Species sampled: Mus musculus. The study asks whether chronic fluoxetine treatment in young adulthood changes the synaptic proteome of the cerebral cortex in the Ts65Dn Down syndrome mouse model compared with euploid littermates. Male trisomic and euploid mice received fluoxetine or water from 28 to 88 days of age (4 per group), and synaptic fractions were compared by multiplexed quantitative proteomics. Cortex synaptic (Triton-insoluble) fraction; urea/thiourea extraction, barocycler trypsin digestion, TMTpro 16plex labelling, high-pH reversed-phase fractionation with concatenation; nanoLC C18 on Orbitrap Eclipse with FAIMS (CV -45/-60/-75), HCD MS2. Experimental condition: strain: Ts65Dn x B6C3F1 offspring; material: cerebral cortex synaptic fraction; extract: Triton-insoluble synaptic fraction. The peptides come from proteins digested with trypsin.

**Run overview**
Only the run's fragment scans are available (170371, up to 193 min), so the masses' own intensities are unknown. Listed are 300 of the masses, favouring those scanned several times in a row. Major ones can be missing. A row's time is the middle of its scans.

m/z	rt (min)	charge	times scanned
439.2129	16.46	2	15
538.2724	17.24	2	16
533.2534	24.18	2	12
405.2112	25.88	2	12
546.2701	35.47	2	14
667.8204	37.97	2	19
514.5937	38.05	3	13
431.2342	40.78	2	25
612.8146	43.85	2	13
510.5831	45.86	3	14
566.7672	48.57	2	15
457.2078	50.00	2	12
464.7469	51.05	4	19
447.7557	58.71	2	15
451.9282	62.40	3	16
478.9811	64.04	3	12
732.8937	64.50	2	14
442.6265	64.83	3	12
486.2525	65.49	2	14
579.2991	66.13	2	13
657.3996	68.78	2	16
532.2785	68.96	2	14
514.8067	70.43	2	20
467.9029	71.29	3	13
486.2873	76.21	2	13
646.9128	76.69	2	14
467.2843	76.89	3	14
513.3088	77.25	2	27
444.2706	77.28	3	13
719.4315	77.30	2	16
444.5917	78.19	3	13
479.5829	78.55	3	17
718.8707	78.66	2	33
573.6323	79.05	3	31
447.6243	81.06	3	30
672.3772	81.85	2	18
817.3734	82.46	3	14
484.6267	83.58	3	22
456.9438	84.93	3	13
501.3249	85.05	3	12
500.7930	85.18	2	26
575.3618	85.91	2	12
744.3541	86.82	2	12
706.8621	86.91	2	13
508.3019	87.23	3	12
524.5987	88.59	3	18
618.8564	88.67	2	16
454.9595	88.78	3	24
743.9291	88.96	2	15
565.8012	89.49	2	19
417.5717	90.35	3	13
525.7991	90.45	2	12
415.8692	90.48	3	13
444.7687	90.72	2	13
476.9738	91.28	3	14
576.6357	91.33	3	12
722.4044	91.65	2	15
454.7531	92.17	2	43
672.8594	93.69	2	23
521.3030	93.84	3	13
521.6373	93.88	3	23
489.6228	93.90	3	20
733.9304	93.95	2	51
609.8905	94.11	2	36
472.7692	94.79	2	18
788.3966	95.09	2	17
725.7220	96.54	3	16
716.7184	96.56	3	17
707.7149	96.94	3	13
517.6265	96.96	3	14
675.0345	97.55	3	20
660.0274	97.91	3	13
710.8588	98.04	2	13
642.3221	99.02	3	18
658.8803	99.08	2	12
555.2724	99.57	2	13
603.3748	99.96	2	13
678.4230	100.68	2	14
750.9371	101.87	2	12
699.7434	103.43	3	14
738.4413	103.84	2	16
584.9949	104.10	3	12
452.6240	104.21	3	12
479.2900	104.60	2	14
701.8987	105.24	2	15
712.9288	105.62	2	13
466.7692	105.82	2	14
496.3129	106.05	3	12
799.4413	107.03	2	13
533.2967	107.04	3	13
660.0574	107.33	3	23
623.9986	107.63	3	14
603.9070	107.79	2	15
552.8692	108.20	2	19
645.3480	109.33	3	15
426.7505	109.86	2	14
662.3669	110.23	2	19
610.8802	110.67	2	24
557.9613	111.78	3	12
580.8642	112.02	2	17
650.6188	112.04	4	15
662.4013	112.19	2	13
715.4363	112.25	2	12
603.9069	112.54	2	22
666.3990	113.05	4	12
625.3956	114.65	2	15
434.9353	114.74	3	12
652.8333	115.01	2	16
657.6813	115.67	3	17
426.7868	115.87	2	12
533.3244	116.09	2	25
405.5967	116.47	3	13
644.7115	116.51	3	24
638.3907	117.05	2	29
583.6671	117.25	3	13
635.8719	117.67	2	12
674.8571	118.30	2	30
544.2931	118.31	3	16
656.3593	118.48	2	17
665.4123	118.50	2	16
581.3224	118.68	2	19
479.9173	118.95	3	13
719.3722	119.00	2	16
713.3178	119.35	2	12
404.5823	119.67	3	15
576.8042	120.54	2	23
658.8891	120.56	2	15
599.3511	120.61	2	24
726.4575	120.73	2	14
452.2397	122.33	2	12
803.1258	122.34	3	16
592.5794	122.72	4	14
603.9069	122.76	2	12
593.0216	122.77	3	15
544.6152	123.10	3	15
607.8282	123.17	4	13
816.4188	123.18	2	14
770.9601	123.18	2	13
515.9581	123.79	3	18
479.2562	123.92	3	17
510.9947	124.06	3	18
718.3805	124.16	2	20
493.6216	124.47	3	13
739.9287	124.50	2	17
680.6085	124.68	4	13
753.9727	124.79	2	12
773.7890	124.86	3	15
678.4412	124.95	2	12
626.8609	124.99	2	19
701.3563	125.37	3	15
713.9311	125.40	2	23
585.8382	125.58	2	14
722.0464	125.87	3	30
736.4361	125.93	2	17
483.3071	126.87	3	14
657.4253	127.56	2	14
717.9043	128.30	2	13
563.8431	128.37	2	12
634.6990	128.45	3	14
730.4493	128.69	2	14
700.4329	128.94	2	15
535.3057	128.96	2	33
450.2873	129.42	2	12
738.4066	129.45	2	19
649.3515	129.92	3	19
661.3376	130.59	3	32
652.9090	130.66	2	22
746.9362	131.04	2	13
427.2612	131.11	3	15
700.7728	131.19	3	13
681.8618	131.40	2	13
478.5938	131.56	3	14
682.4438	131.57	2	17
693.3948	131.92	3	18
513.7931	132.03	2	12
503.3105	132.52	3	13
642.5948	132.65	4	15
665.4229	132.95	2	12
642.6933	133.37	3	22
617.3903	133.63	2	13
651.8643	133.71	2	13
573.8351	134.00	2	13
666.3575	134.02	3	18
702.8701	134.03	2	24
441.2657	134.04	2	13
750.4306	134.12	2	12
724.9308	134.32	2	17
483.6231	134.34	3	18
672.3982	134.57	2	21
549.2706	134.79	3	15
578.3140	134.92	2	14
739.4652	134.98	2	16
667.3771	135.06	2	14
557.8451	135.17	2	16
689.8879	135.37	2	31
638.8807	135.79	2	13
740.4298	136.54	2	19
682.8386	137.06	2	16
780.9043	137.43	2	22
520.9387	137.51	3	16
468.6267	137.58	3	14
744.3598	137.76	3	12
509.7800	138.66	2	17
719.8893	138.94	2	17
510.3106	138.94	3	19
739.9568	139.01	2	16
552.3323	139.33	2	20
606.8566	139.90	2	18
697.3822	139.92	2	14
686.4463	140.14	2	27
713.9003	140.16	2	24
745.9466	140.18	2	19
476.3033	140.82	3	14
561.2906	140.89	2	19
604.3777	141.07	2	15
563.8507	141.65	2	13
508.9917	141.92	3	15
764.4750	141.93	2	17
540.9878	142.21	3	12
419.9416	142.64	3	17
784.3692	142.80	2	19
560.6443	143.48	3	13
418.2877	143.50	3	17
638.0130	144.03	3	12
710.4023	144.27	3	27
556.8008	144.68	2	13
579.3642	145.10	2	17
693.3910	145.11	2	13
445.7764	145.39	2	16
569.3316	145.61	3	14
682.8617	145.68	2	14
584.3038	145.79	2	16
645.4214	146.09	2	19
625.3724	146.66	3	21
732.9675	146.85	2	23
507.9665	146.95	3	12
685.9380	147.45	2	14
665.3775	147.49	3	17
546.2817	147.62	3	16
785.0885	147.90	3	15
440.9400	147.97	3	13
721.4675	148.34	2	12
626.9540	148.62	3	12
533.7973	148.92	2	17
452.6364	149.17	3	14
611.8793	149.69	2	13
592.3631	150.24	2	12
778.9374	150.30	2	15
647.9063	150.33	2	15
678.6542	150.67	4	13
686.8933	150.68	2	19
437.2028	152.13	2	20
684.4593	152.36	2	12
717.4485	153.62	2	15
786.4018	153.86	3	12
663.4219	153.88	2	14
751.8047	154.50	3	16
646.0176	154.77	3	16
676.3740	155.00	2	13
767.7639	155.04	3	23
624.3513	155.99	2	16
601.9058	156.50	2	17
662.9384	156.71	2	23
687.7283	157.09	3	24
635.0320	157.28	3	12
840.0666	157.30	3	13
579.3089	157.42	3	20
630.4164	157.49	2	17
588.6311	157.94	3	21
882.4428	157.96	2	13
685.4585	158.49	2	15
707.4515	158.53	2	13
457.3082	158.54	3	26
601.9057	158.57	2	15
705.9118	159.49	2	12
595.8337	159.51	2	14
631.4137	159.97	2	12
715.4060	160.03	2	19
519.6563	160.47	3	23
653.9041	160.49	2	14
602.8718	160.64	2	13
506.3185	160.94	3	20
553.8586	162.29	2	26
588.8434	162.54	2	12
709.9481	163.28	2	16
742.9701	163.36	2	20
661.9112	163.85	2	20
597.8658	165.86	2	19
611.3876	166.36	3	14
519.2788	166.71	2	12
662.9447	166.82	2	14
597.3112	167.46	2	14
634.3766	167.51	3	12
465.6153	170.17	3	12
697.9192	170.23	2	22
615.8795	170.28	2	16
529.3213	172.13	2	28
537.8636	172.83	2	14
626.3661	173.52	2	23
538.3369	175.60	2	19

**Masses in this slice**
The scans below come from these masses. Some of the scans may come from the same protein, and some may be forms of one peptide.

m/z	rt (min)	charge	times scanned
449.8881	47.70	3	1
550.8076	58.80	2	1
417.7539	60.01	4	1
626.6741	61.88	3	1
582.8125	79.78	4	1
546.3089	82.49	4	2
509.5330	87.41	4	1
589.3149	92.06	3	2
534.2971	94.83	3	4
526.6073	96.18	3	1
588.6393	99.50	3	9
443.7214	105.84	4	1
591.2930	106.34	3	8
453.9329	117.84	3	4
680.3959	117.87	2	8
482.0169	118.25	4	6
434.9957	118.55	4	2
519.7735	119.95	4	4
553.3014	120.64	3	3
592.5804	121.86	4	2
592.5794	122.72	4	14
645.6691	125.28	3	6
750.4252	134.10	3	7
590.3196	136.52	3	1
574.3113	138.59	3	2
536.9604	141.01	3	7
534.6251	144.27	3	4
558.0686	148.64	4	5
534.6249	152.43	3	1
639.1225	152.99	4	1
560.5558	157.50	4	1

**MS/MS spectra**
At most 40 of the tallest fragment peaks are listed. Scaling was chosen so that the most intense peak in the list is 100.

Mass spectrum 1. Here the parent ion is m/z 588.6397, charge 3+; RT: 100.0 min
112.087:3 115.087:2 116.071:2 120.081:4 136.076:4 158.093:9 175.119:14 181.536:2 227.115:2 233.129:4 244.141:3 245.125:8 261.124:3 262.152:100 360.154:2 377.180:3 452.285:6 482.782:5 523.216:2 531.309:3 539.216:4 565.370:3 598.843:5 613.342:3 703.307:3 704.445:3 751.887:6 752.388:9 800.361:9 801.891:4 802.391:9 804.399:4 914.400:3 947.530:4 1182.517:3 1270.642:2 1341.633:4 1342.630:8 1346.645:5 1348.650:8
Best hit: (tmtpro)-FLRENPYYDSR, probability 99%
Ion assignments:
112.087,immonium R-NH3
120.081,immonium F
136.076,immonium Y
158.093,y1-NH3
175.119,y1
233.129,int PY-CO
244.141,y2-H2O
245.125,y2-NH3
261.124,int PY
262.152,y2
360.154,y3-NH3
377.180,y3
452.285,b1
482.782,b5^2
523.216,y4-NH3
531.309,b6^2
539.216,int PYYD
565.370,b2
703.307,y5
704.445,b3-NH3
751.887,b9^2
752.388,b9^2 isotope
800.361,y6
914.400,y7
947.530,b5-NH3
1182.517,y9-NH3

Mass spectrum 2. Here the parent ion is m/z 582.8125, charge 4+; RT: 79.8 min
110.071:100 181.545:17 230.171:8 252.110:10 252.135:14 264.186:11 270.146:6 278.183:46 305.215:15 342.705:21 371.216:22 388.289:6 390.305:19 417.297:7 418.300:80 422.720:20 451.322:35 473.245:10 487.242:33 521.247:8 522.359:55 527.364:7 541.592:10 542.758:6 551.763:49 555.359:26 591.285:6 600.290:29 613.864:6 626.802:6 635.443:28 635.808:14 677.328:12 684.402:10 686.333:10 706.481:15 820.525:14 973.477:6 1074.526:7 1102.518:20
Best hit: (tmtpro)-IHEGCEEPATHNALAK(tmtpro), probability 99%
Ion assignments:
110.071,immonium H
252.110,int HN
252.135,int PAT-H2O
270.146,int PAT
278.183,b2^2
305.215,tag ion
342.705,b3^2
371.216,b4^2
390.305,a1
418.300,b1
422.720,b5^2
451.322,y1
487.242,b6^2
521.247,int PATHN
522.359,y2
527.364,a2
541.592,b12^3
542.758,b7-H2O^2
551.763,b7^2
555.359,b2
591.285,b8-H2O^2
600.290,b8^2
613.864,y9^2
626.802,b9-H2O^2
635.443,y3
635.808,b9^2
677.328,b10-H2O^2
684.402,b3
686.333,b10^2
706.481,y4
820.525,y5
973.477,b6
1074.526,a7
1102.518,b7

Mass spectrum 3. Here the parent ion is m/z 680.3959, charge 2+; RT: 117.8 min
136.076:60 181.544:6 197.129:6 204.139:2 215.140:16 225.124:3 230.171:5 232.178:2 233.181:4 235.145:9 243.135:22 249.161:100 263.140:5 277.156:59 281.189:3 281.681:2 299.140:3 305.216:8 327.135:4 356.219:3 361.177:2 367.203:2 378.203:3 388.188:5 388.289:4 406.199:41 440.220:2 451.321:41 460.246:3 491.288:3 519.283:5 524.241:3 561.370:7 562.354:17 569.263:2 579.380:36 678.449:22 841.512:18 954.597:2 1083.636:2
Best hit: YIEIYVQK(tmtpro), probability 99%
Ion assignments:
136.076,immonium Y
215.140,int IE-CO
225.124,int IE-H2O
235.145,int YV-CO
243.135,int IE
249.161,a2
263.140,int YV
277.156,b2
305.216,tag ion
356.219,int IEI
378.203,a3
388.188,b3-H2O
406.199,b3
451.321,y1
491.288,a4
519.283,b4
561.370,y2-H2O
562.354,y2-NH3
579.380,y2
678.449,y3
841.512,y4
954.597,y5
1083.636,y6

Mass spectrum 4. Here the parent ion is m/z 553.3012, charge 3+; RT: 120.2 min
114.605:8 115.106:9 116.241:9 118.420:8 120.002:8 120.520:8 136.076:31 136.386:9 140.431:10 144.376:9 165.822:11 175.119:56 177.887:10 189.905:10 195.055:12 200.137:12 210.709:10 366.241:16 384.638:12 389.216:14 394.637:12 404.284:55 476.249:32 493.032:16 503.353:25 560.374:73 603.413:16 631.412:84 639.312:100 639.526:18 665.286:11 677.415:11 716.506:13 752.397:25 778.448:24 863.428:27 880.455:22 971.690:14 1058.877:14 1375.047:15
Best hit: (tmtpro)-VVGAM(ox)QLYSVDR, probability 99%
Ion assignments:
136.076,immonium Y
175.119,y1
389.216,y3
404.284,b1
476.249,y4
503.353,b2
560.374,b3
603.413,a4
631.412,b4
639.312,y5
752.397,y6
778.448,b5
863.428,y7-NH3
880.455,y7

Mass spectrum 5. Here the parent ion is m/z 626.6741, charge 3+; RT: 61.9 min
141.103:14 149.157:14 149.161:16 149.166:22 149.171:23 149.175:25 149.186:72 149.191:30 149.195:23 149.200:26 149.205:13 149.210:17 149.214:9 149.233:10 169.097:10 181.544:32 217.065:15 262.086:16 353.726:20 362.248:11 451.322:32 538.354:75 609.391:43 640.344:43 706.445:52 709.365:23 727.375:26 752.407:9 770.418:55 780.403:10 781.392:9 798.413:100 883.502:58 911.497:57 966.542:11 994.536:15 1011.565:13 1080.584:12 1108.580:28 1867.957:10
Best hit: RPISADSAIM(ox)NPASK(tmtpro), probability 99%
Ion assignments:
141.103,int PA-CO
169.097,int PA
262.086,int M(ox)N
353.726,y4^2
451.322,y1
538.354,y2
609.391,y3
640.344,b6
706.445,y4
709.365,b7-H2O
727.375,b7
770.418,a8
780.403,b8-H2O
781.392,b8-NH3
798.413,b8
883.502,a9
911.497,b9
994.536,b10-CH4SO
1108.580,b11-CH4SO

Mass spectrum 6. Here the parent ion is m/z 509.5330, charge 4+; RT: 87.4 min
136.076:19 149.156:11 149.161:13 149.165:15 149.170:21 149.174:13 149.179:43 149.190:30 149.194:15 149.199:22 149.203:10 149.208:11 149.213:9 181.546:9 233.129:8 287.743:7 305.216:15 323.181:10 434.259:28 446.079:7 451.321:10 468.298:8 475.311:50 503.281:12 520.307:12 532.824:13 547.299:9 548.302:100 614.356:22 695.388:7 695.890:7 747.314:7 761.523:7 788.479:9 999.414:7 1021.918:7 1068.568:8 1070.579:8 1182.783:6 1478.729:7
Best hit: (tmtpro)-ENPYYDSRVVGK(tmtpro), probability 99%
Ion assignments:
136.076,immonium Y
305.216,tag ion
434.259,b1
451.321,y1
475.311,y6^2
520.307,a2
532.824,y7^2
548.302,b2
614.356,y8^2
695.890,y9^2

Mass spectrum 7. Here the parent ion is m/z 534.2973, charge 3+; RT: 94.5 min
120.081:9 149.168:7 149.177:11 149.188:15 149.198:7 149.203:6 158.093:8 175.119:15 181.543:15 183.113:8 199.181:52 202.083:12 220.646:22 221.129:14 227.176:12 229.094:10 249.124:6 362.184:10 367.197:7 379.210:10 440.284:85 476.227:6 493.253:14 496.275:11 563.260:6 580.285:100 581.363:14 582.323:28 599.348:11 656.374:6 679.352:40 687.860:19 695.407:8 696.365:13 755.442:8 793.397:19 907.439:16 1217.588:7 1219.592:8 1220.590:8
Best hit: (tmtpro)-LLYNNVSNFGR, probability 95%
Ion assignments:
120.081,immonium F
158.093,y1-NH3
175.119,y1
362.184,y3-NH3
379.210,y3
476.227,y4-NH3
493.253,y4
563.260,y5-NH3
580.285,y5
679.352,y6
793.397,y7
907.439,y8

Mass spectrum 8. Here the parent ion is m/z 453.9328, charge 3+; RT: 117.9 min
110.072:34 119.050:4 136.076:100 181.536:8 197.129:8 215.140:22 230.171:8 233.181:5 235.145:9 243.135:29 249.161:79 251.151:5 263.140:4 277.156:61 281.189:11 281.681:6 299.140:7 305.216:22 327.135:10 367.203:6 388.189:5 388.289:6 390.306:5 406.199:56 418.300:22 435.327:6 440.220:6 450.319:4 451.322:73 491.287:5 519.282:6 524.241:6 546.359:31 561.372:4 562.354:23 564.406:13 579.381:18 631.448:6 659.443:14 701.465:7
The same neutral mass as scan 3, at another charge and at about the same time. Recurring here: that scan's b2, b3, b4, y1 and y2.
Best hit: YIEIYVQK(tmtpro), probability 99%
Ion assignments:
136.076,immonium Y
215.140,int IE-CO
235.145,int YV-CO
243.135,int IE
249.161,a2
263.140,int YV
277.156,b2
281.681,y2-NH3^2
305.216,tag ion
388.189,b3-H2O
406.199,b3
451.322,y1
491.287,a4
519.282,b4
561.372,y2-H2O
562.354,y2-NH3
579.381,y2

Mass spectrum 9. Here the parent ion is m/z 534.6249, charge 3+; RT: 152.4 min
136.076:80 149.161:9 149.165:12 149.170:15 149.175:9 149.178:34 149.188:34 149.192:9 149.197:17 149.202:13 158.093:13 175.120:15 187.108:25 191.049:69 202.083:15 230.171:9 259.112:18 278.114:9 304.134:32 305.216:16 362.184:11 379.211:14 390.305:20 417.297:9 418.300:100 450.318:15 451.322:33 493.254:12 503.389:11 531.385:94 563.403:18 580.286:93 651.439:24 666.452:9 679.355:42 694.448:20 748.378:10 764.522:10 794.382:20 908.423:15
Against scan 7, the neutral mass is about 0.98 Da heavier. The peaks in common include scan 7's y1, y3, y4, y5 and y6. Moved by the same mass: that scan's y7 to 794.382, y8 to 908.423.
Best hit: (tmtpro)-LLYNN(deam)VSNFGR, probability 98%
Ion assignments:
136.076,immonium Y
158.093,y1-NH3
175.120,y1
187.108,int VS
202.083,int SN
278.114,int YN
305.216,tag ion
362.184,y3-NH3
379.211,y3
390.305,a1
418.300,b1
493.254,y4
503.389,a2
531.385,b2
580.286,y5
666.452,a3
679.355,y6
694.448,b3
794.382,y7
908.423,y8

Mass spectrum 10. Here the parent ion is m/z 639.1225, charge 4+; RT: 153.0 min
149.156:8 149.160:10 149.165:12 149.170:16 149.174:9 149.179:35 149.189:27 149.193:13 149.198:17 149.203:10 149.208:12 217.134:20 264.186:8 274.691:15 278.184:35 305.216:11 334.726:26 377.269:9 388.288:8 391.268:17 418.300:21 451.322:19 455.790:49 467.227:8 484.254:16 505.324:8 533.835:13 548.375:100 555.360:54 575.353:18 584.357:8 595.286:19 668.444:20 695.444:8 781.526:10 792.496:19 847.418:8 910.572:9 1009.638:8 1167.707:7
Best hit: (tmtpro)-LHIIEVGTPPTGNQPFPK(tmtpro), probability 99%
Ion assignments:
274.691,y2^2
278.184,b2^2
305.216,tag ion
334.726,b3^2
391.268,b4^2
418.300,b1
451.322,y1
455.790,b5^2
467.227,int PPTGN
505.324,b6^2
533.835,b7^2
548.375,y2
555.360,b2
575.353,b8-H2O^2
584.357,b8^2
595.286,int PPTGNQ
668.444,b3
695.444,y3
781.526,b4
792.496,y4
910.572,b5
1009.638,b6
1167.707,b8

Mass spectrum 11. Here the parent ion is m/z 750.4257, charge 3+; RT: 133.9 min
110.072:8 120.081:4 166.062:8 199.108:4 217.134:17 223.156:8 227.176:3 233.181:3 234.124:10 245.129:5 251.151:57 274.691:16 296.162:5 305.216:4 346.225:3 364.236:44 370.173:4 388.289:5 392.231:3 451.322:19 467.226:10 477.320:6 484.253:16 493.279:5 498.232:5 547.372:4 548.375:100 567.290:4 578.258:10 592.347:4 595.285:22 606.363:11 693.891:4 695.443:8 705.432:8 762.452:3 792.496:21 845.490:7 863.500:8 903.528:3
Compared with scan 10, this peptide measures about 304.21 Da lighter. The peaks in common include scan 10's y1, y2, y2^2, y3 and y4. Shifted by that mass: that scan's b2 to 251.151, b3 to 364.236, b4 to 477.320, b5 to 606.363, b6 to 705.432.
Best hit: LHIIEVGTPPTGNQPFPK(tmtpro), probability 99%
Ion assignments:
110.072,immonium H
120.081,immonium F
199.108,int TP
217.134,int PF-CO
223.156,a2
227.176,int II
245.129,int PF
251.151,b2
274.691,y2^2
296.162,int TPP
305.216,tag ion
346.225,b3-H2O
364.236,b3
370.173,int PTGN
451.322,y1
467.226,int PPTGN
477.320,b4
493.279,int HIIE
498.232,int PTGNQ
548.375,y2
595.285,int PPTGNQ
606.363,b5
693.891,y10^2
695.443,y3
705.432,b6
762.452,b7
792.496,y4
845.490,b8-H2O
863.500,b8
903.528,y5-NH3

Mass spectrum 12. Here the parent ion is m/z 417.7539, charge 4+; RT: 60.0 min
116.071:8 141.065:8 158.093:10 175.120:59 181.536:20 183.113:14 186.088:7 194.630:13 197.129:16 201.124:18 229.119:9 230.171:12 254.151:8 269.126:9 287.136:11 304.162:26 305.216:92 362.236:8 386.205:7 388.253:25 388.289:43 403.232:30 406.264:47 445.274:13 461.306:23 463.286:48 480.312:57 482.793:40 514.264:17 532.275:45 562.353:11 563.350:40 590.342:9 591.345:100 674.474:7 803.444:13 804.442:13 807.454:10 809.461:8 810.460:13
Best hit: (tmtpro)-TGQIK(tmtpro)EVER, probability 99%
Ion assignments:
158.093,y1-NH3
175.120,y1
186.088,int GQ
201.124,int EV-CO
229.119,int EV
287.136,y2-NH3
304.162,y2
305.216,tag ion
386.205,y3-NH3
403.232,y3
406.264,b1
445.274,b2-H2O
463.286,b2
482.793,y5^2
514.264,y4-H2O
532.275,y4
562.353,int K(tmtpro)E
563.350,a3
591.345,b3

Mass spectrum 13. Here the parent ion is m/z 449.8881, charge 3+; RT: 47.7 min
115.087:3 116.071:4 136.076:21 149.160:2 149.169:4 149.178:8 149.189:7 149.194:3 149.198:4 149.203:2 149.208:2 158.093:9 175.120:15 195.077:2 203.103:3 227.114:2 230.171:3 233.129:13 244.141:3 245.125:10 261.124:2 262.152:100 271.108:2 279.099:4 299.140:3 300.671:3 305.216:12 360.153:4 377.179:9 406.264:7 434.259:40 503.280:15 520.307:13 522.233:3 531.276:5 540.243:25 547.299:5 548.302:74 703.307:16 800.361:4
Compared with scan 1, this peptide measures about 416.25 Da lighter. Shared peaks include that scan's y1, y2, y3, y5 and y6.
Best hit: (tmtpro)-ENPYYDSR, probability 99%
Ion assignments:
136.076,immonium Y
158.093,y1-NH3
175.120,y1
233.129,int PY-CO
244.141,y2-H2O
245.125,y2-NH3
261.124,int PY
262.152,y2
279.099,int YD
305.216,tag ion
360.153,y3-NH3
377.179,y3
406.264,a1
434.259,b1
520.307,a2
522.233,y4-H2O
531.276,b2-NH3
540.243,y4
548.302,b2
703.307,y5
800.361,y6

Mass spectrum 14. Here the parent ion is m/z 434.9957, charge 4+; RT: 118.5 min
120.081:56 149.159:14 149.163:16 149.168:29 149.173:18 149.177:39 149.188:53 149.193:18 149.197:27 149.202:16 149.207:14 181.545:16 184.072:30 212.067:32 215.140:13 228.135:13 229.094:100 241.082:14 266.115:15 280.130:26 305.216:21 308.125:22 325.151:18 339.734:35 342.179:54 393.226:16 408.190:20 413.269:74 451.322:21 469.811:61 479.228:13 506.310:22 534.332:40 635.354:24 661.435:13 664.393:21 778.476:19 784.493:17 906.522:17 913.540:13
Best hit: NNLAGAEELFARK(tmtpro), probability 99%
Ion assignments:
120.081,immonium F
212.067,b2-NH3
228.135,int NL
229.094,b2
305.216,tag ion
325.151,b3-NH3
339.734,y3^2
342.179,b3
413.269,y4^2
451.322,y1
469.811,y5^2
534.332,y6^2
661.435,y3-NH3

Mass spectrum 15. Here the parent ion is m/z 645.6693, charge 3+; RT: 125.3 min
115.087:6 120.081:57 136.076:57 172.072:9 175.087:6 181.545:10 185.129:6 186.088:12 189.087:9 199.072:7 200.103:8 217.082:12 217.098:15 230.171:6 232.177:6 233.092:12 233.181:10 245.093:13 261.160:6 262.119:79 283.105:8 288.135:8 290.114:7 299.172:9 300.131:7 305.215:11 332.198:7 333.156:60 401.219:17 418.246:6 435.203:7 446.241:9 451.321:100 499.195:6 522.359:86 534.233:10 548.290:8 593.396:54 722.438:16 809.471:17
Best hit: FNALFAQGNYSEAAK(tmtpro), probability 99%
Ion assignments:
120.081,immonium F
136.076,immonium Y
172.072,int GN
185.129,int AL
186.088,int NA
189.087,int SE-CO
199.072,int SE-H2O
200.103,int AQ
217.082,int SE
245.093,b2-NH3
261.160,int LF
262.119,b2
299.172,int NAL
300.131,int QGN
305.215,tag ion
332.198,int ALF
333.156,b3
418.246,a4
446.241,b4
451.321,y1
522.359,y2
593.396,y3
722.438,y4
809.471,y5

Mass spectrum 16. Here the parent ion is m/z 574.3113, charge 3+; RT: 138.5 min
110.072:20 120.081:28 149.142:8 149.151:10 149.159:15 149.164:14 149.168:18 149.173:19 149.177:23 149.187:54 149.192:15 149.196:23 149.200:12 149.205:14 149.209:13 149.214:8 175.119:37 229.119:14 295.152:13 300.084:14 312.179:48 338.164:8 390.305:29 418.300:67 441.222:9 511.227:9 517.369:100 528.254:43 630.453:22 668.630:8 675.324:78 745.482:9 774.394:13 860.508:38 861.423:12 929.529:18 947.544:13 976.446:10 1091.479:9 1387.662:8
Best hit: (tmtpro)-IVLDN(deam)SVFSEHR, probability 99%
Ion assignments:
110.072,immonium H
120.081,immonium F
175.119,y1
229.119,int LD
295.152,y2-NH3
312.179,y2
338.164,y5^2
390.305,a1
418.300,b1
441.222,y3
511.227,y4-NH3
517.369,b2
528.254,y4
630.453,b3
675.324,y5
745.482,b4
774.394,y6
860.508,b5
861.423,y7
929.529,b6-H2O
947.544,b6
976.446,y8
1091.479,y9

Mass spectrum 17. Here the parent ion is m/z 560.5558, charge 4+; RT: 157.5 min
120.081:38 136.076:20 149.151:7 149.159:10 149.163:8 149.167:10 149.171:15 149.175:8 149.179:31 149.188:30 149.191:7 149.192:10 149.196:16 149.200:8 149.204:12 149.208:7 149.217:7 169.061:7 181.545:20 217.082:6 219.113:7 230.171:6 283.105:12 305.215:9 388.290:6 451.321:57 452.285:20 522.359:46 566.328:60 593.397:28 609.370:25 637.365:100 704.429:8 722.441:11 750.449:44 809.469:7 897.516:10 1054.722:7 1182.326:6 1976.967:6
Compared with scan 15, the neutral mass is about 304.21 Da heavier. Shared peaks include that scan's y1, y2, y3, y4 and y5. Shifted by that mass: scan 15's b2 to 566.328, b3 to 637.365, b4 to 750.449.
Best hit: (tmtpro)-FNALFAQGNYSEAAK(tmtpro), probability 99%
Ion assignments:
120.081,immonium F
136.076,immonium Y
217.082,int SE
219.113,int FA
305.215,tag ion
451.321,y1
452.285,b1
522.359,y2
566.328,b2
593.397,y3
609.370,a3
637.365,b3
704.429,y4-H2O
722.441,y4
750.449,b4
809.469,y5
897.516,b5

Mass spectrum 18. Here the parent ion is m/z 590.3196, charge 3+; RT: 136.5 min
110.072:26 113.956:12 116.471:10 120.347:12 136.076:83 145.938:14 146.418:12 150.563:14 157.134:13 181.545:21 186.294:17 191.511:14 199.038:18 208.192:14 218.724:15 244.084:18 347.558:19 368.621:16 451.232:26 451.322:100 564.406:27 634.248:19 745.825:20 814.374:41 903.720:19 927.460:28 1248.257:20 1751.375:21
Best hit: ALEHFTDLYDIK(tmtpro), probability 90%
Ion assignments:
110.072,immonium H
136.076,immonium Y
157.134,a2
451.232,b4
451.322,y1
564.406,y2
814.374,b7
927.460,b8

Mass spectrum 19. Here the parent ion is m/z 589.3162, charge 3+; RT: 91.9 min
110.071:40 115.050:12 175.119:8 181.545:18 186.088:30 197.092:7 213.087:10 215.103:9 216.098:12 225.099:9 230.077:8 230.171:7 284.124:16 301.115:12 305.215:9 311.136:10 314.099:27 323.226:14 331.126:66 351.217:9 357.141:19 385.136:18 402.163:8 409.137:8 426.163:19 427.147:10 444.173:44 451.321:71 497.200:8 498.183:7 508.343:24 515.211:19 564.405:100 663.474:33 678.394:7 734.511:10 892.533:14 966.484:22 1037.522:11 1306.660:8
Best hit: (tmtpro)-HSSLAGCQIINYR, probability 90%
Ion assignments:
110.071,immonium H
175.119,y1
305.215,tag ion
678.394,y5
966.484,y8
1037.522,y9
1306.660,y12-H2O

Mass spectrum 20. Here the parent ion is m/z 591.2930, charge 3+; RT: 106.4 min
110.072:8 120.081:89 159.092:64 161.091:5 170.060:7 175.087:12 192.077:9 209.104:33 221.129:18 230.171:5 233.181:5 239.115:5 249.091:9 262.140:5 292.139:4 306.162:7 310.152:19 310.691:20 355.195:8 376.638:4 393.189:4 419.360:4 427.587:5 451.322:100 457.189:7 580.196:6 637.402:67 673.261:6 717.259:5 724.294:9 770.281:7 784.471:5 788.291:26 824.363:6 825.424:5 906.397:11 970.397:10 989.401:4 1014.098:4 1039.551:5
Best hit: AHTM(ox)TDDVTFWK(tmtpro), probability 99%
Ion assignments:
110.072,immonium H
120.081,immonium F
159.092,immonium W
209.104,b2
239.115,int HT
249.091,int TM(ox)
292.139,b3-H2O
310.152,b3
310.691,y2-NH3^2
393.189,b4-CH4SO
451.322,y1
457.189,b4
637.402,y2
673.261,b6
724.294,b7-CH4SO
770.281,b7-H2O
784.471,y3
788.291,b7
970.397,b9-H2O

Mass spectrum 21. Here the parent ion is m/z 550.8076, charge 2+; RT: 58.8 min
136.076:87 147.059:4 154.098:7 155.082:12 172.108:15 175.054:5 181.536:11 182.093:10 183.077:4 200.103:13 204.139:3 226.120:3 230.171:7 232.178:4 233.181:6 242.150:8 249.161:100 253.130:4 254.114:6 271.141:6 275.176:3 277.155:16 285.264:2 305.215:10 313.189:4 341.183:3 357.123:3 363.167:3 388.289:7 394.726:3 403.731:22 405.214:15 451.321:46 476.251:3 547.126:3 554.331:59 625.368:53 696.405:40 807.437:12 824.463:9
Best hit: YIQAACK(tmtpro), probability 98%
Ion assignments:
136.076,immonium Y
147.059,int AC-CO
172.108,int QA-CO
175.054,int AC
200.103,int QA
242.150,int IQ
249.161,a2
271.141,int QAA
277.155,b2
305.215,tag ion
313.189,int IQA
405.214,b3
451.321,y1
476.251,b4
554.331,y2
625.368,y3
696.405,y4
807.437,y5-NH3
824.463,y5

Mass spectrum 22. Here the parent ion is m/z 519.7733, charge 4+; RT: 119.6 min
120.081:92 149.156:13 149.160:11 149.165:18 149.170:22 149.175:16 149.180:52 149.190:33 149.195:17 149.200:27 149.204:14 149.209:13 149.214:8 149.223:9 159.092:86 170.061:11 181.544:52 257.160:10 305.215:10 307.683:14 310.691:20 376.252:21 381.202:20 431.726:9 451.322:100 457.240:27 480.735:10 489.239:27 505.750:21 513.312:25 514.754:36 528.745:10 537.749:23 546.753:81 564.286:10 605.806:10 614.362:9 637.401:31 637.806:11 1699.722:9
Compared with scan 20, the neutral mass is about 304.21 Da heavier. The peaks in common include that scan's y1 and y2. Moved by the same mass: scan 20's b2 to 513.312, b3 to 614.362.
Best hit: (tmtpro)-AHTM(ox)TDDVTFWK(tmtpro), probability 99%
Ion assignments:
120.081,immonium F
159.092,immonium W
257.160,b2^2
305.215,tag ion
307.683,b3^2
310.691,y2-NH3^2
376.252,b1
381.202,b4^2
431.726,b5^2
451.322,y1
489.239,b6^2
513.312,b2
537.749,b7-H2O^2
546.753,b7^2
614.362,b3
637.401,y2
637.806,b9-H2O^2

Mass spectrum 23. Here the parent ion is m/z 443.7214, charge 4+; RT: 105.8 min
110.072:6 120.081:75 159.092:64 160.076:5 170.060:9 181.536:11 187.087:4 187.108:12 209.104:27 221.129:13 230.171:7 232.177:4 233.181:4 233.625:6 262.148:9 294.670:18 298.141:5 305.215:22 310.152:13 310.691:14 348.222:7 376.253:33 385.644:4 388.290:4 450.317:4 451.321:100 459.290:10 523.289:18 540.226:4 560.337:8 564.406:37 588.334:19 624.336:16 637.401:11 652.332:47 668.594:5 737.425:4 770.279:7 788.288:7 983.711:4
The same neutral mass as scan 20, at another charge. Recurring here: scan 20's b2, b3, b7, y1 and y2.
Best hit: AHTM(ox)TDDVTFWK(tmtpro), probability 80%
Ion assignments:
110.072,immonium H
120.081,immonium F
159.092,immonium W
209.104,b2
305.215,tag ion
310.152,b3
310.691,y2-NH3^2
385.644,b7-H2O^2
451.321,y1
540.226,b5-H2O
637.401,y2
770.279,b7-H2O
788.288,b7

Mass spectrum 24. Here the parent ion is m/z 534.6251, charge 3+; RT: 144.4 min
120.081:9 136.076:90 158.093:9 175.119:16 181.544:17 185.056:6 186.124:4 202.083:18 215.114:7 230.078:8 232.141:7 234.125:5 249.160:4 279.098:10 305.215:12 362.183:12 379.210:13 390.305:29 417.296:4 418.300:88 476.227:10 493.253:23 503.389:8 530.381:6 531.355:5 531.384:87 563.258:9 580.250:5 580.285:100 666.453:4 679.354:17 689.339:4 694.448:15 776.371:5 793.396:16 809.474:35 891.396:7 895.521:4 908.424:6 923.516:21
The same precursor as scan 9, but 8 min earlier. A modification may sit on another residue here, which would move the fragments between the two sites. Recurring here: scan 9's b2, b3, y1, y3, y4, y5, y6 and y8.
Best hit: (tmtpro)-LLYN(deam)NVSNFGR, probability 99%
Ion assignments:
120.081,immonium F
136.076,immonium Y
158.093,y1-NH3
175.119,y1
202.083,int SN
215.114,y2-NH3
230.078,int N(deam)N
232.141,y2
279.098,int YN(deam)
305.215,tag ion
362.183,y3-NH3
379.210,y3
390.305,a1
418.300,b1
476.227,y4-NH3
493.253,y4
503.389,a2
531.384,b2
563.258,y5-NH3
580.285,y5
666.453,a3
679.354,y6
694.448,b3
776.371,y7-NH3
793.396,y7
809.474,b4
891.396,y8-NH3
895.521,a5
908.424,y8
923.516,b5

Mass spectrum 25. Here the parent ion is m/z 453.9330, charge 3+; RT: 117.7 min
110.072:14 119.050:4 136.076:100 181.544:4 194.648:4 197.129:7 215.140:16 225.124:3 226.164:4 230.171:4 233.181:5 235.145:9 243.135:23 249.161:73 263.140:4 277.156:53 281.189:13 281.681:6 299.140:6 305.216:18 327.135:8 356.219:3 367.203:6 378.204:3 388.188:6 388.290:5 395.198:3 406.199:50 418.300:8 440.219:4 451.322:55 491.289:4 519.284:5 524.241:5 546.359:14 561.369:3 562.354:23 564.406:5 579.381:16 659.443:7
Same neutral mass as scan 3, at another charge and at about the same time. The peaks in common include scan 3's b2, b3, b4, y1 and y2.
Best hit: YIEIYVQK(tmtpro), probability 98%
Ion assignments:
136.076,immonium Y
215.140,int IE-CO
225.124,int IE-H2O
226.164,y1^2
235.145,int YV-CO
243.135,int IE
249.161,a2
263.140,int YV
277.156,b2
281.681,y2-NH3^2
305.216,tag ion
356.219,int IEI
378.204,a3
388.188,b3-H2O
406.199,b3
451.322,y1
491.289,a4
519.284,b4
561.369,y2-H2O
562.354,y2-NH3
579.381,y2

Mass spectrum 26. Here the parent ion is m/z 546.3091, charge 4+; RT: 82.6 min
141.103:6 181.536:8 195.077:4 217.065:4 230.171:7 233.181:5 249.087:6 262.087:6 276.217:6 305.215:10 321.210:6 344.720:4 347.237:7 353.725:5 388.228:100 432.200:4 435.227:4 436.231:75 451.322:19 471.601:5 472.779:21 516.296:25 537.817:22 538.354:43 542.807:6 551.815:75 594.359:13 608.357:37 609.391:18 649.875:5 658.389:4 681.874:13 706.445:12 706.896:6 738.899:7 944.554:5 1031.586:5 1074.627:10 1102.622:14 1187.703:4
Against scan 5, the neutral mass is about 304.21 Da heavier. The peaks in common include scan 5's y1, y2, y3, y4 and y4^2. Moved by the same mass: scan 5's b6 to 944.554, b7 to 1031.586, b8 to 1102.622.
Best hit: (tmtpro)-RPISADSAIM(ox)NPASK(tmtpro), probability 99%
Ion assignments:
262.087,int M(ox)N
305.215,tag ion
344.720,y4-H2O^2
353.725,y4^2
451.322,y1
472.779,b6^2
516.296,b7^2
538.354,y2
542.807,b8-H2O^2
551.815,b8^2
608.357,b9^2
609.391,y3
681.874,b10^2
706.445,y4
738.899,b11^2
944.554,b6
1031.586,b7
1074.627,a8
1102.622,b8

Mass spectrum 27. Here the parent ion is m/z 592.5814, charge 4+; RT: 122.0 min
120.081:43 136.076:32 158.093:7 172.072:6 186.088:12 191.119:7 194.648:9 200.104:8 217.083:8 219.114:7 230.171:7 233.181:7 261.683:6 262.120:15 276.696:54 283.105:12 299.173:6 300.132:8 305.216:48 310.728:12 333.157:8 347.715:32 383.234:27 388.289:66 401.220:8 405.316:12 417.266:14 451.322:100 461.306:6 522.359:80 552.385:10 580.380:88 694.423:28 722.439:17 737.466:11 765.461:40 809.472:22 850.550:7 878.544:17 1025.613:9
Relative to scan 17, this peptide measures about 128.10 Da heavier. Recurring here: scan 17's y1, y2, y4 and y5. Shifted by that mass: scan 17's b1 to 580.380 (b2 here), b2 to 694.423 (b3 here), b3 to 765.461 (b4 here), b4 to 878.544 (b5 here), b5 to 1025.613 (b6 here).
Best hit: K(tmtpro)FNALFAQGNYSEAAK(tmtpro), probability 90%
Ion assignments:
120.081,immonium F
136.076,immonium Y
158.093,int NA-CO
172.072,int GN
186.088,int NA
191.119,int FA-CO
200.104,int AQ
217.083,int SE
219.114,int FA
261.683,y2^2
262.120,int FN
299.173,int NAL
300.132,int QGN
305.216,tag ion
333.157,int FNA
347.715,b3^2
383.234,b4^2
405.316,a1
451.322,y1
522.359,y2
552.385,a2
580.380,b2
694.423,b3
722.439,y4
737.466,a4
765.461,b4
809.472,y5
850.550,a5
878.544,b5
1025.613,b6

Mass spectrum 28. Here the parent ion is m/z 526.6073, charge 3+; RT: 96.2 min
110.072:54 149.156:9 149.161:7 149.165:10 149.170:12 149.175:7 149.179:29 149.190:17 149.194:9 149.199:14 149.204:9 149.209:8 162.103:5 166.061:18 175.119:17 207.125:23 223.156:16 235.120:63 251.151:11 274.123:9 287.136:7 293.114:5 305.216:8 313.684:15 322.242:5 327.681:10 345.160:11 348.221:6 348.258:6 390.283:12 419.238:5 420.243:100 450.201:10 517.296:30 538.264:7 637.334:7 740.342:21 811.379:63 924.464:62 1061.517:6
Best hit: (tmtpro)-DPHLACVAYER, probability 99%
Ion assignments:
110.072,immonium H
175.119,y1
207.125,int PH-CO
223.156,int HL-CO
235.120,int PH
251.151,int HL
274.123,int ACV
287.136,y2-NH3
293.114,int YE
305.216,tag ion
327.681,b3^2
345.160,int ACVA
419.238,int PHLA
420.243,b1
450.201,y3-NH3
517.296,b2
538.264,y4
637.334,y5
740.342,y6
811.379,y7
924.464,y8
1061.517,y9

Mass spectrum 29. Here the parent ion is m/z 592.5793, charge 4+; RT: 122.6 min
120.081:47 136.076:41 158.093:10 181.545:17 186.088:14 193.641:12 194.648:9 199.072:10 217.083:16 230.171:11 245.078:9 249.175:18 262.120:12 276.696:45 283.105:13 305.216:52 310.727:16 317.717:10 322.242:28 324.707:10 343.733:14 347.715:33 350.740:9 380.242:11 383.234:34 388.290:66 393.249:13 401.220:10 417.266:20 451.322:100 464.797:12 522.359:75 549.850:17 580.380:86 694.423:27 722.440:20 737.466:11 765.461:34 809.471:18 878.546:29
The same precursor as scan 27. Shared peaks include that scan's b3^2, b4, b4^2, b5, y1, y2, y4 and y5.
Best hit: K(tmtpro)FNALFAQGNYSEAAK(tmtpro), probability 95%
Ion assignments:
120.081,immonium F
136.076,immonium Y
158.093,int NA-CO
186.088,int NA
199.072,int SE-H2O
217.083,int SE
262.120,int FN
305.216,tag ion
347.715,b3^2
383.234,b4^2
451.322,y1
522.359,y2
580.380,b2
694.423,b3
722.440,y4
737.466,a4
765.461,b4
809.471,y5
878.546,b5

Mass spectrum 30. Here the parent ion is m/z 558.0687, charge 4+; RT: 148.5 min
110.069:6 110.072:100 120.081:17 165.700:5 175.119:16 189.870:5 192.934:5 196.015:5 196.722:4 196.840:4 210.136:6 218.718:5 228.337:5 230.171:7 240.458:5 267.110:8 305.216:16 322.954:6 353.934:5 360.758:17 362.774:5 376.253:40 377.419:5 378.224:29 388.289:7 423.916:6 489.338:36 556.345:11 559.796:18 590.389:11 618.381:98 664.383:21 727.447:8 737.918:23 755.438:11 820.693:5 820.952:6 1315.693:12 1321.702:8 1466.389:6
Best hit: (tmtpro)-ALEHFTDLYDIK(tmtpro)R, probability 99%
Ion assignments:
110.072,immonium H
120.081,immonium F
175.119,y1
267.110,int EH
305.216,tag ion
360.758,y3^2
376.253,b1
378.224,b4^2
489.338,b2
556.345,y6^2
559.796,b7^2
590.389,a3
618.381,b3
664.383,y8^2
727.447,a4
737.918,y9^2
755.438,b4

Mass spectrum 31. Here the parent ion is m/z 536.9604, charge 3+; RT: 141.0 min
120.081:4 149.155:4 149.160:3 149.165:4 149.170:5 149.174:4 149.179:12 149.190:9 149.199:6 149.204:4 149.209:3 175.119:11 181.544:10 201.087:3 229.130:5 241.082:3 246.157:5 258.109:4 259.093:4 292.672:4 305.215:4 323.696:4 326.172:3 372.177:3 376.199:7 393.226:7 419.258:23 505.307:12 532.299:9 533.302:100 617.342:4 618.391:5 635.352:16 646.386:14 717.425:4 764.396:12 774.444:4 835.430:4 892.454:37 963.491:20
Best hit: (tmtpro)-NNLAGAEELFAR, probability 99%
Ion assignments:
120.081,immonium F
175.119,y1
201.087,int AE
229.130,y2-NH3
241.082,int EE-H2O
246.157,y2
258.109,int GAE
259.093,int EE
305.215,tag ion
372.177,int EEL
376.199,y3-NH3
393.226,y3
419.258,b1
505.307,a2
533.302,b2
617.342,y5-H2O
618.391,a3
635.352,y5
646.386,b3
717.425,b4
764.396,y6
774.444,b5
835.430,y7
892.454,y8
963.491,y9

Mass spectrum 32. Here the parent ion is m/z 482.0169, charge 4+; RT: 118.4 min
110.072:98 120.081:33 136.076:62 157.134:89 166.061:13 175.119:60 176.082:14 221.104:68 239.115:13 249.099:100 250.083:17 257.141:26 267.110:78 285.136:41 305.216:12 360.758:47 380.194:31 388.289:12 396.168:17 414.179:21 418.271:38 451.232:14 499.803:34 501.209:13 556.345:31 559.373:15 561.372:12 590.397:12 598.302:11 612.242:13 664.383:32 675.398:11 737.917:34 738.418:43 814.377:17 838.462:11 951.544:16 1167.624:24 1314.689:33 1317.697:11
Relative to scan 30, this peptide measures about 304.21 Da lighter. Shared peaks include that scan's y1, y3^2, y6^2, y8^2 and y9^2. Moved by the same mass: scan 30's b4 to 451.232.
Best hit: ALEHFTDLYDIK(tmtpro)R, probability 99%
Ion assignments:
110.072,immonium H
120.081,immonium F
136.076,immonium Y
157.134,a2
175.119,y1
239.115,int EH-CO
249.099,int EH-H2O
257.141,int HF-CO
267.110,int EH
285.136,int HF
305.216,tag ion
360.758,y3^2
380.194,int LEH
396.168,int EHF-H2O
414.179,int EHF
418.271,y4^2
451.232,b4
499.803,y5^2
501.209,int HFTD
556.345,y6^2
590.397,y2-NH3
598.302,b5
664.383,y8^2
737.917,y9^2
738.418,y9^2 isotope
814.377,b7

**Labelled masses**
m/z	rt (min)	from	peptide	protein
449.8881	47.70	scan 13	(tmtpro)-ENPYYDSR	Cltc
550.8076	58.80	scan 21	YIQAACK(tmtpro)	Cltc
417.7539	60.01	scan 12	(tmtpro)-TGQIK(tmtpro)EVER	Cltc
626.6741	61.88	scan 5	RPISADSAIM(ox)NPASK(tmtpro)	Cltc
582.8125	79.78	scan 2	(tmtpro)-IHEGCEEPATHNALAK(tmtpro)	Cltc
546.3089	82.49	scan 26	(tmtpro)-RPISADSAIM(ox)NPASK(tmtpro)	Cltc
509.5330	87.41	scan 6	(tmtpro)-ENPYYDSRVVGK(tmtpro)	Cltc
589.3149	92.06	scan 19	(tmtpro)-HSSLAGCQIINYR	Cltc
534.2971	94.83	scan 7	(tmtpro)-LLYNNVSNFGR	Cltc
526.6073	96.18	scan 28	(tmtpro)-DPHLACVAYER	Cltc
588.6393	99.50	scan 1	(tmtpro)-FLRENPYYDSR	Cltc
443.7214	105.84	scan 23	AHTM(ox)TDDVTFWK(tmtpro) (uncertain)	Cltc, if the peptide is right
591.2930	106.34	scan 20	AHTM(ox)TDDVTFWK(tmtpro)	Cltc
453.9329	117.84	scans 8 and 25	YIEIYVQK(tmtpro)	Cltc
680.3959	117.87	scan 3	YIEIYVQK(tmtpro)	Cltc
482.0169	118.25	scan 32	ALEHFTDLYDIK(tmtpro)R	Cltc
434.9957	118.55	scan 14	NNLAGAEELFARK(tmtpro)	Cltc
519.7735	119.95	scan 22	(tmtpro)-AHTM(ox)TDDVTFWK(tmtpro)	Cltc
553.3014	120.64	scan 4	(tmtpro)-VVGAM(ox)QLYSVDR	Cltc
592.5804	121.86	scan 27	K(tmtpro)FNALFAQGNYSEAAK(tmtpro)	Cltc
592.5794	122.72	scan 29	K(tmtpro)FNALFAQGNYSEAAK(tmtpro)	Cltc
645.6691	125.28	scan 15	FNALFAQGNYSEAAK(tmtpro)	Cltc
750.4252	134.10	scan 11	LHIIEVGTPPTGNQPFPK(tmtpro)	Cltc
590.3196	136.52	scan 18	ALEHFTDLYDIK(tmtpro)	Cltc
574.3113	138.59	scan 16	(tmtpro)-IVLDN(deam)SVFSEHR	Cltc
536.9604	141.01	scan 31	(tmtpro)-NNLAGAEELFAR	Cltc
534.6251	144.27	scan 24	(tmtpro)-LLYN(deam)NVSNFGR	Cltc
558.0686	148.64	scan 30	(tmtpro)-ALEHFTDLYDIK(tmtpro)R	Cltc
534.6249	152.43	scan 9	(tmtpro)-LLYNN(deam)VSNFGR	Cltc
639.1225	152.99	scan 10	(tmtpro)-LHIIEVGTPPTGNQPFPK(tmtpro)	Cltc
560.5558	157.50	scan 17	(tmtpro)-FNALFAQGNYSEAAK(tmtpro)	Cltc

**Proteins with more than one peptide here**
- Scans 1, 2, 3, 4, 5, 6, 7, 8, 9, 10, 11, 12, 13, 14, 15, 16, 17, 18, 19, 20, 21, 22, 24, 25, 26, 27, 28, 29, 30, 31 and 32: 21 peptides of Clathrin heavy chain 1 (Cltc, Q68FD5). These scans cover residues 64-78, 101-112, 145-157, 177-188, 228-245, 355-382, 626-638, 731-746, 799-806, 866-881, 893-907, 913-923, 1011-1022 and 1216-1226 of its 1675 residues. Scan 23 may belong here too.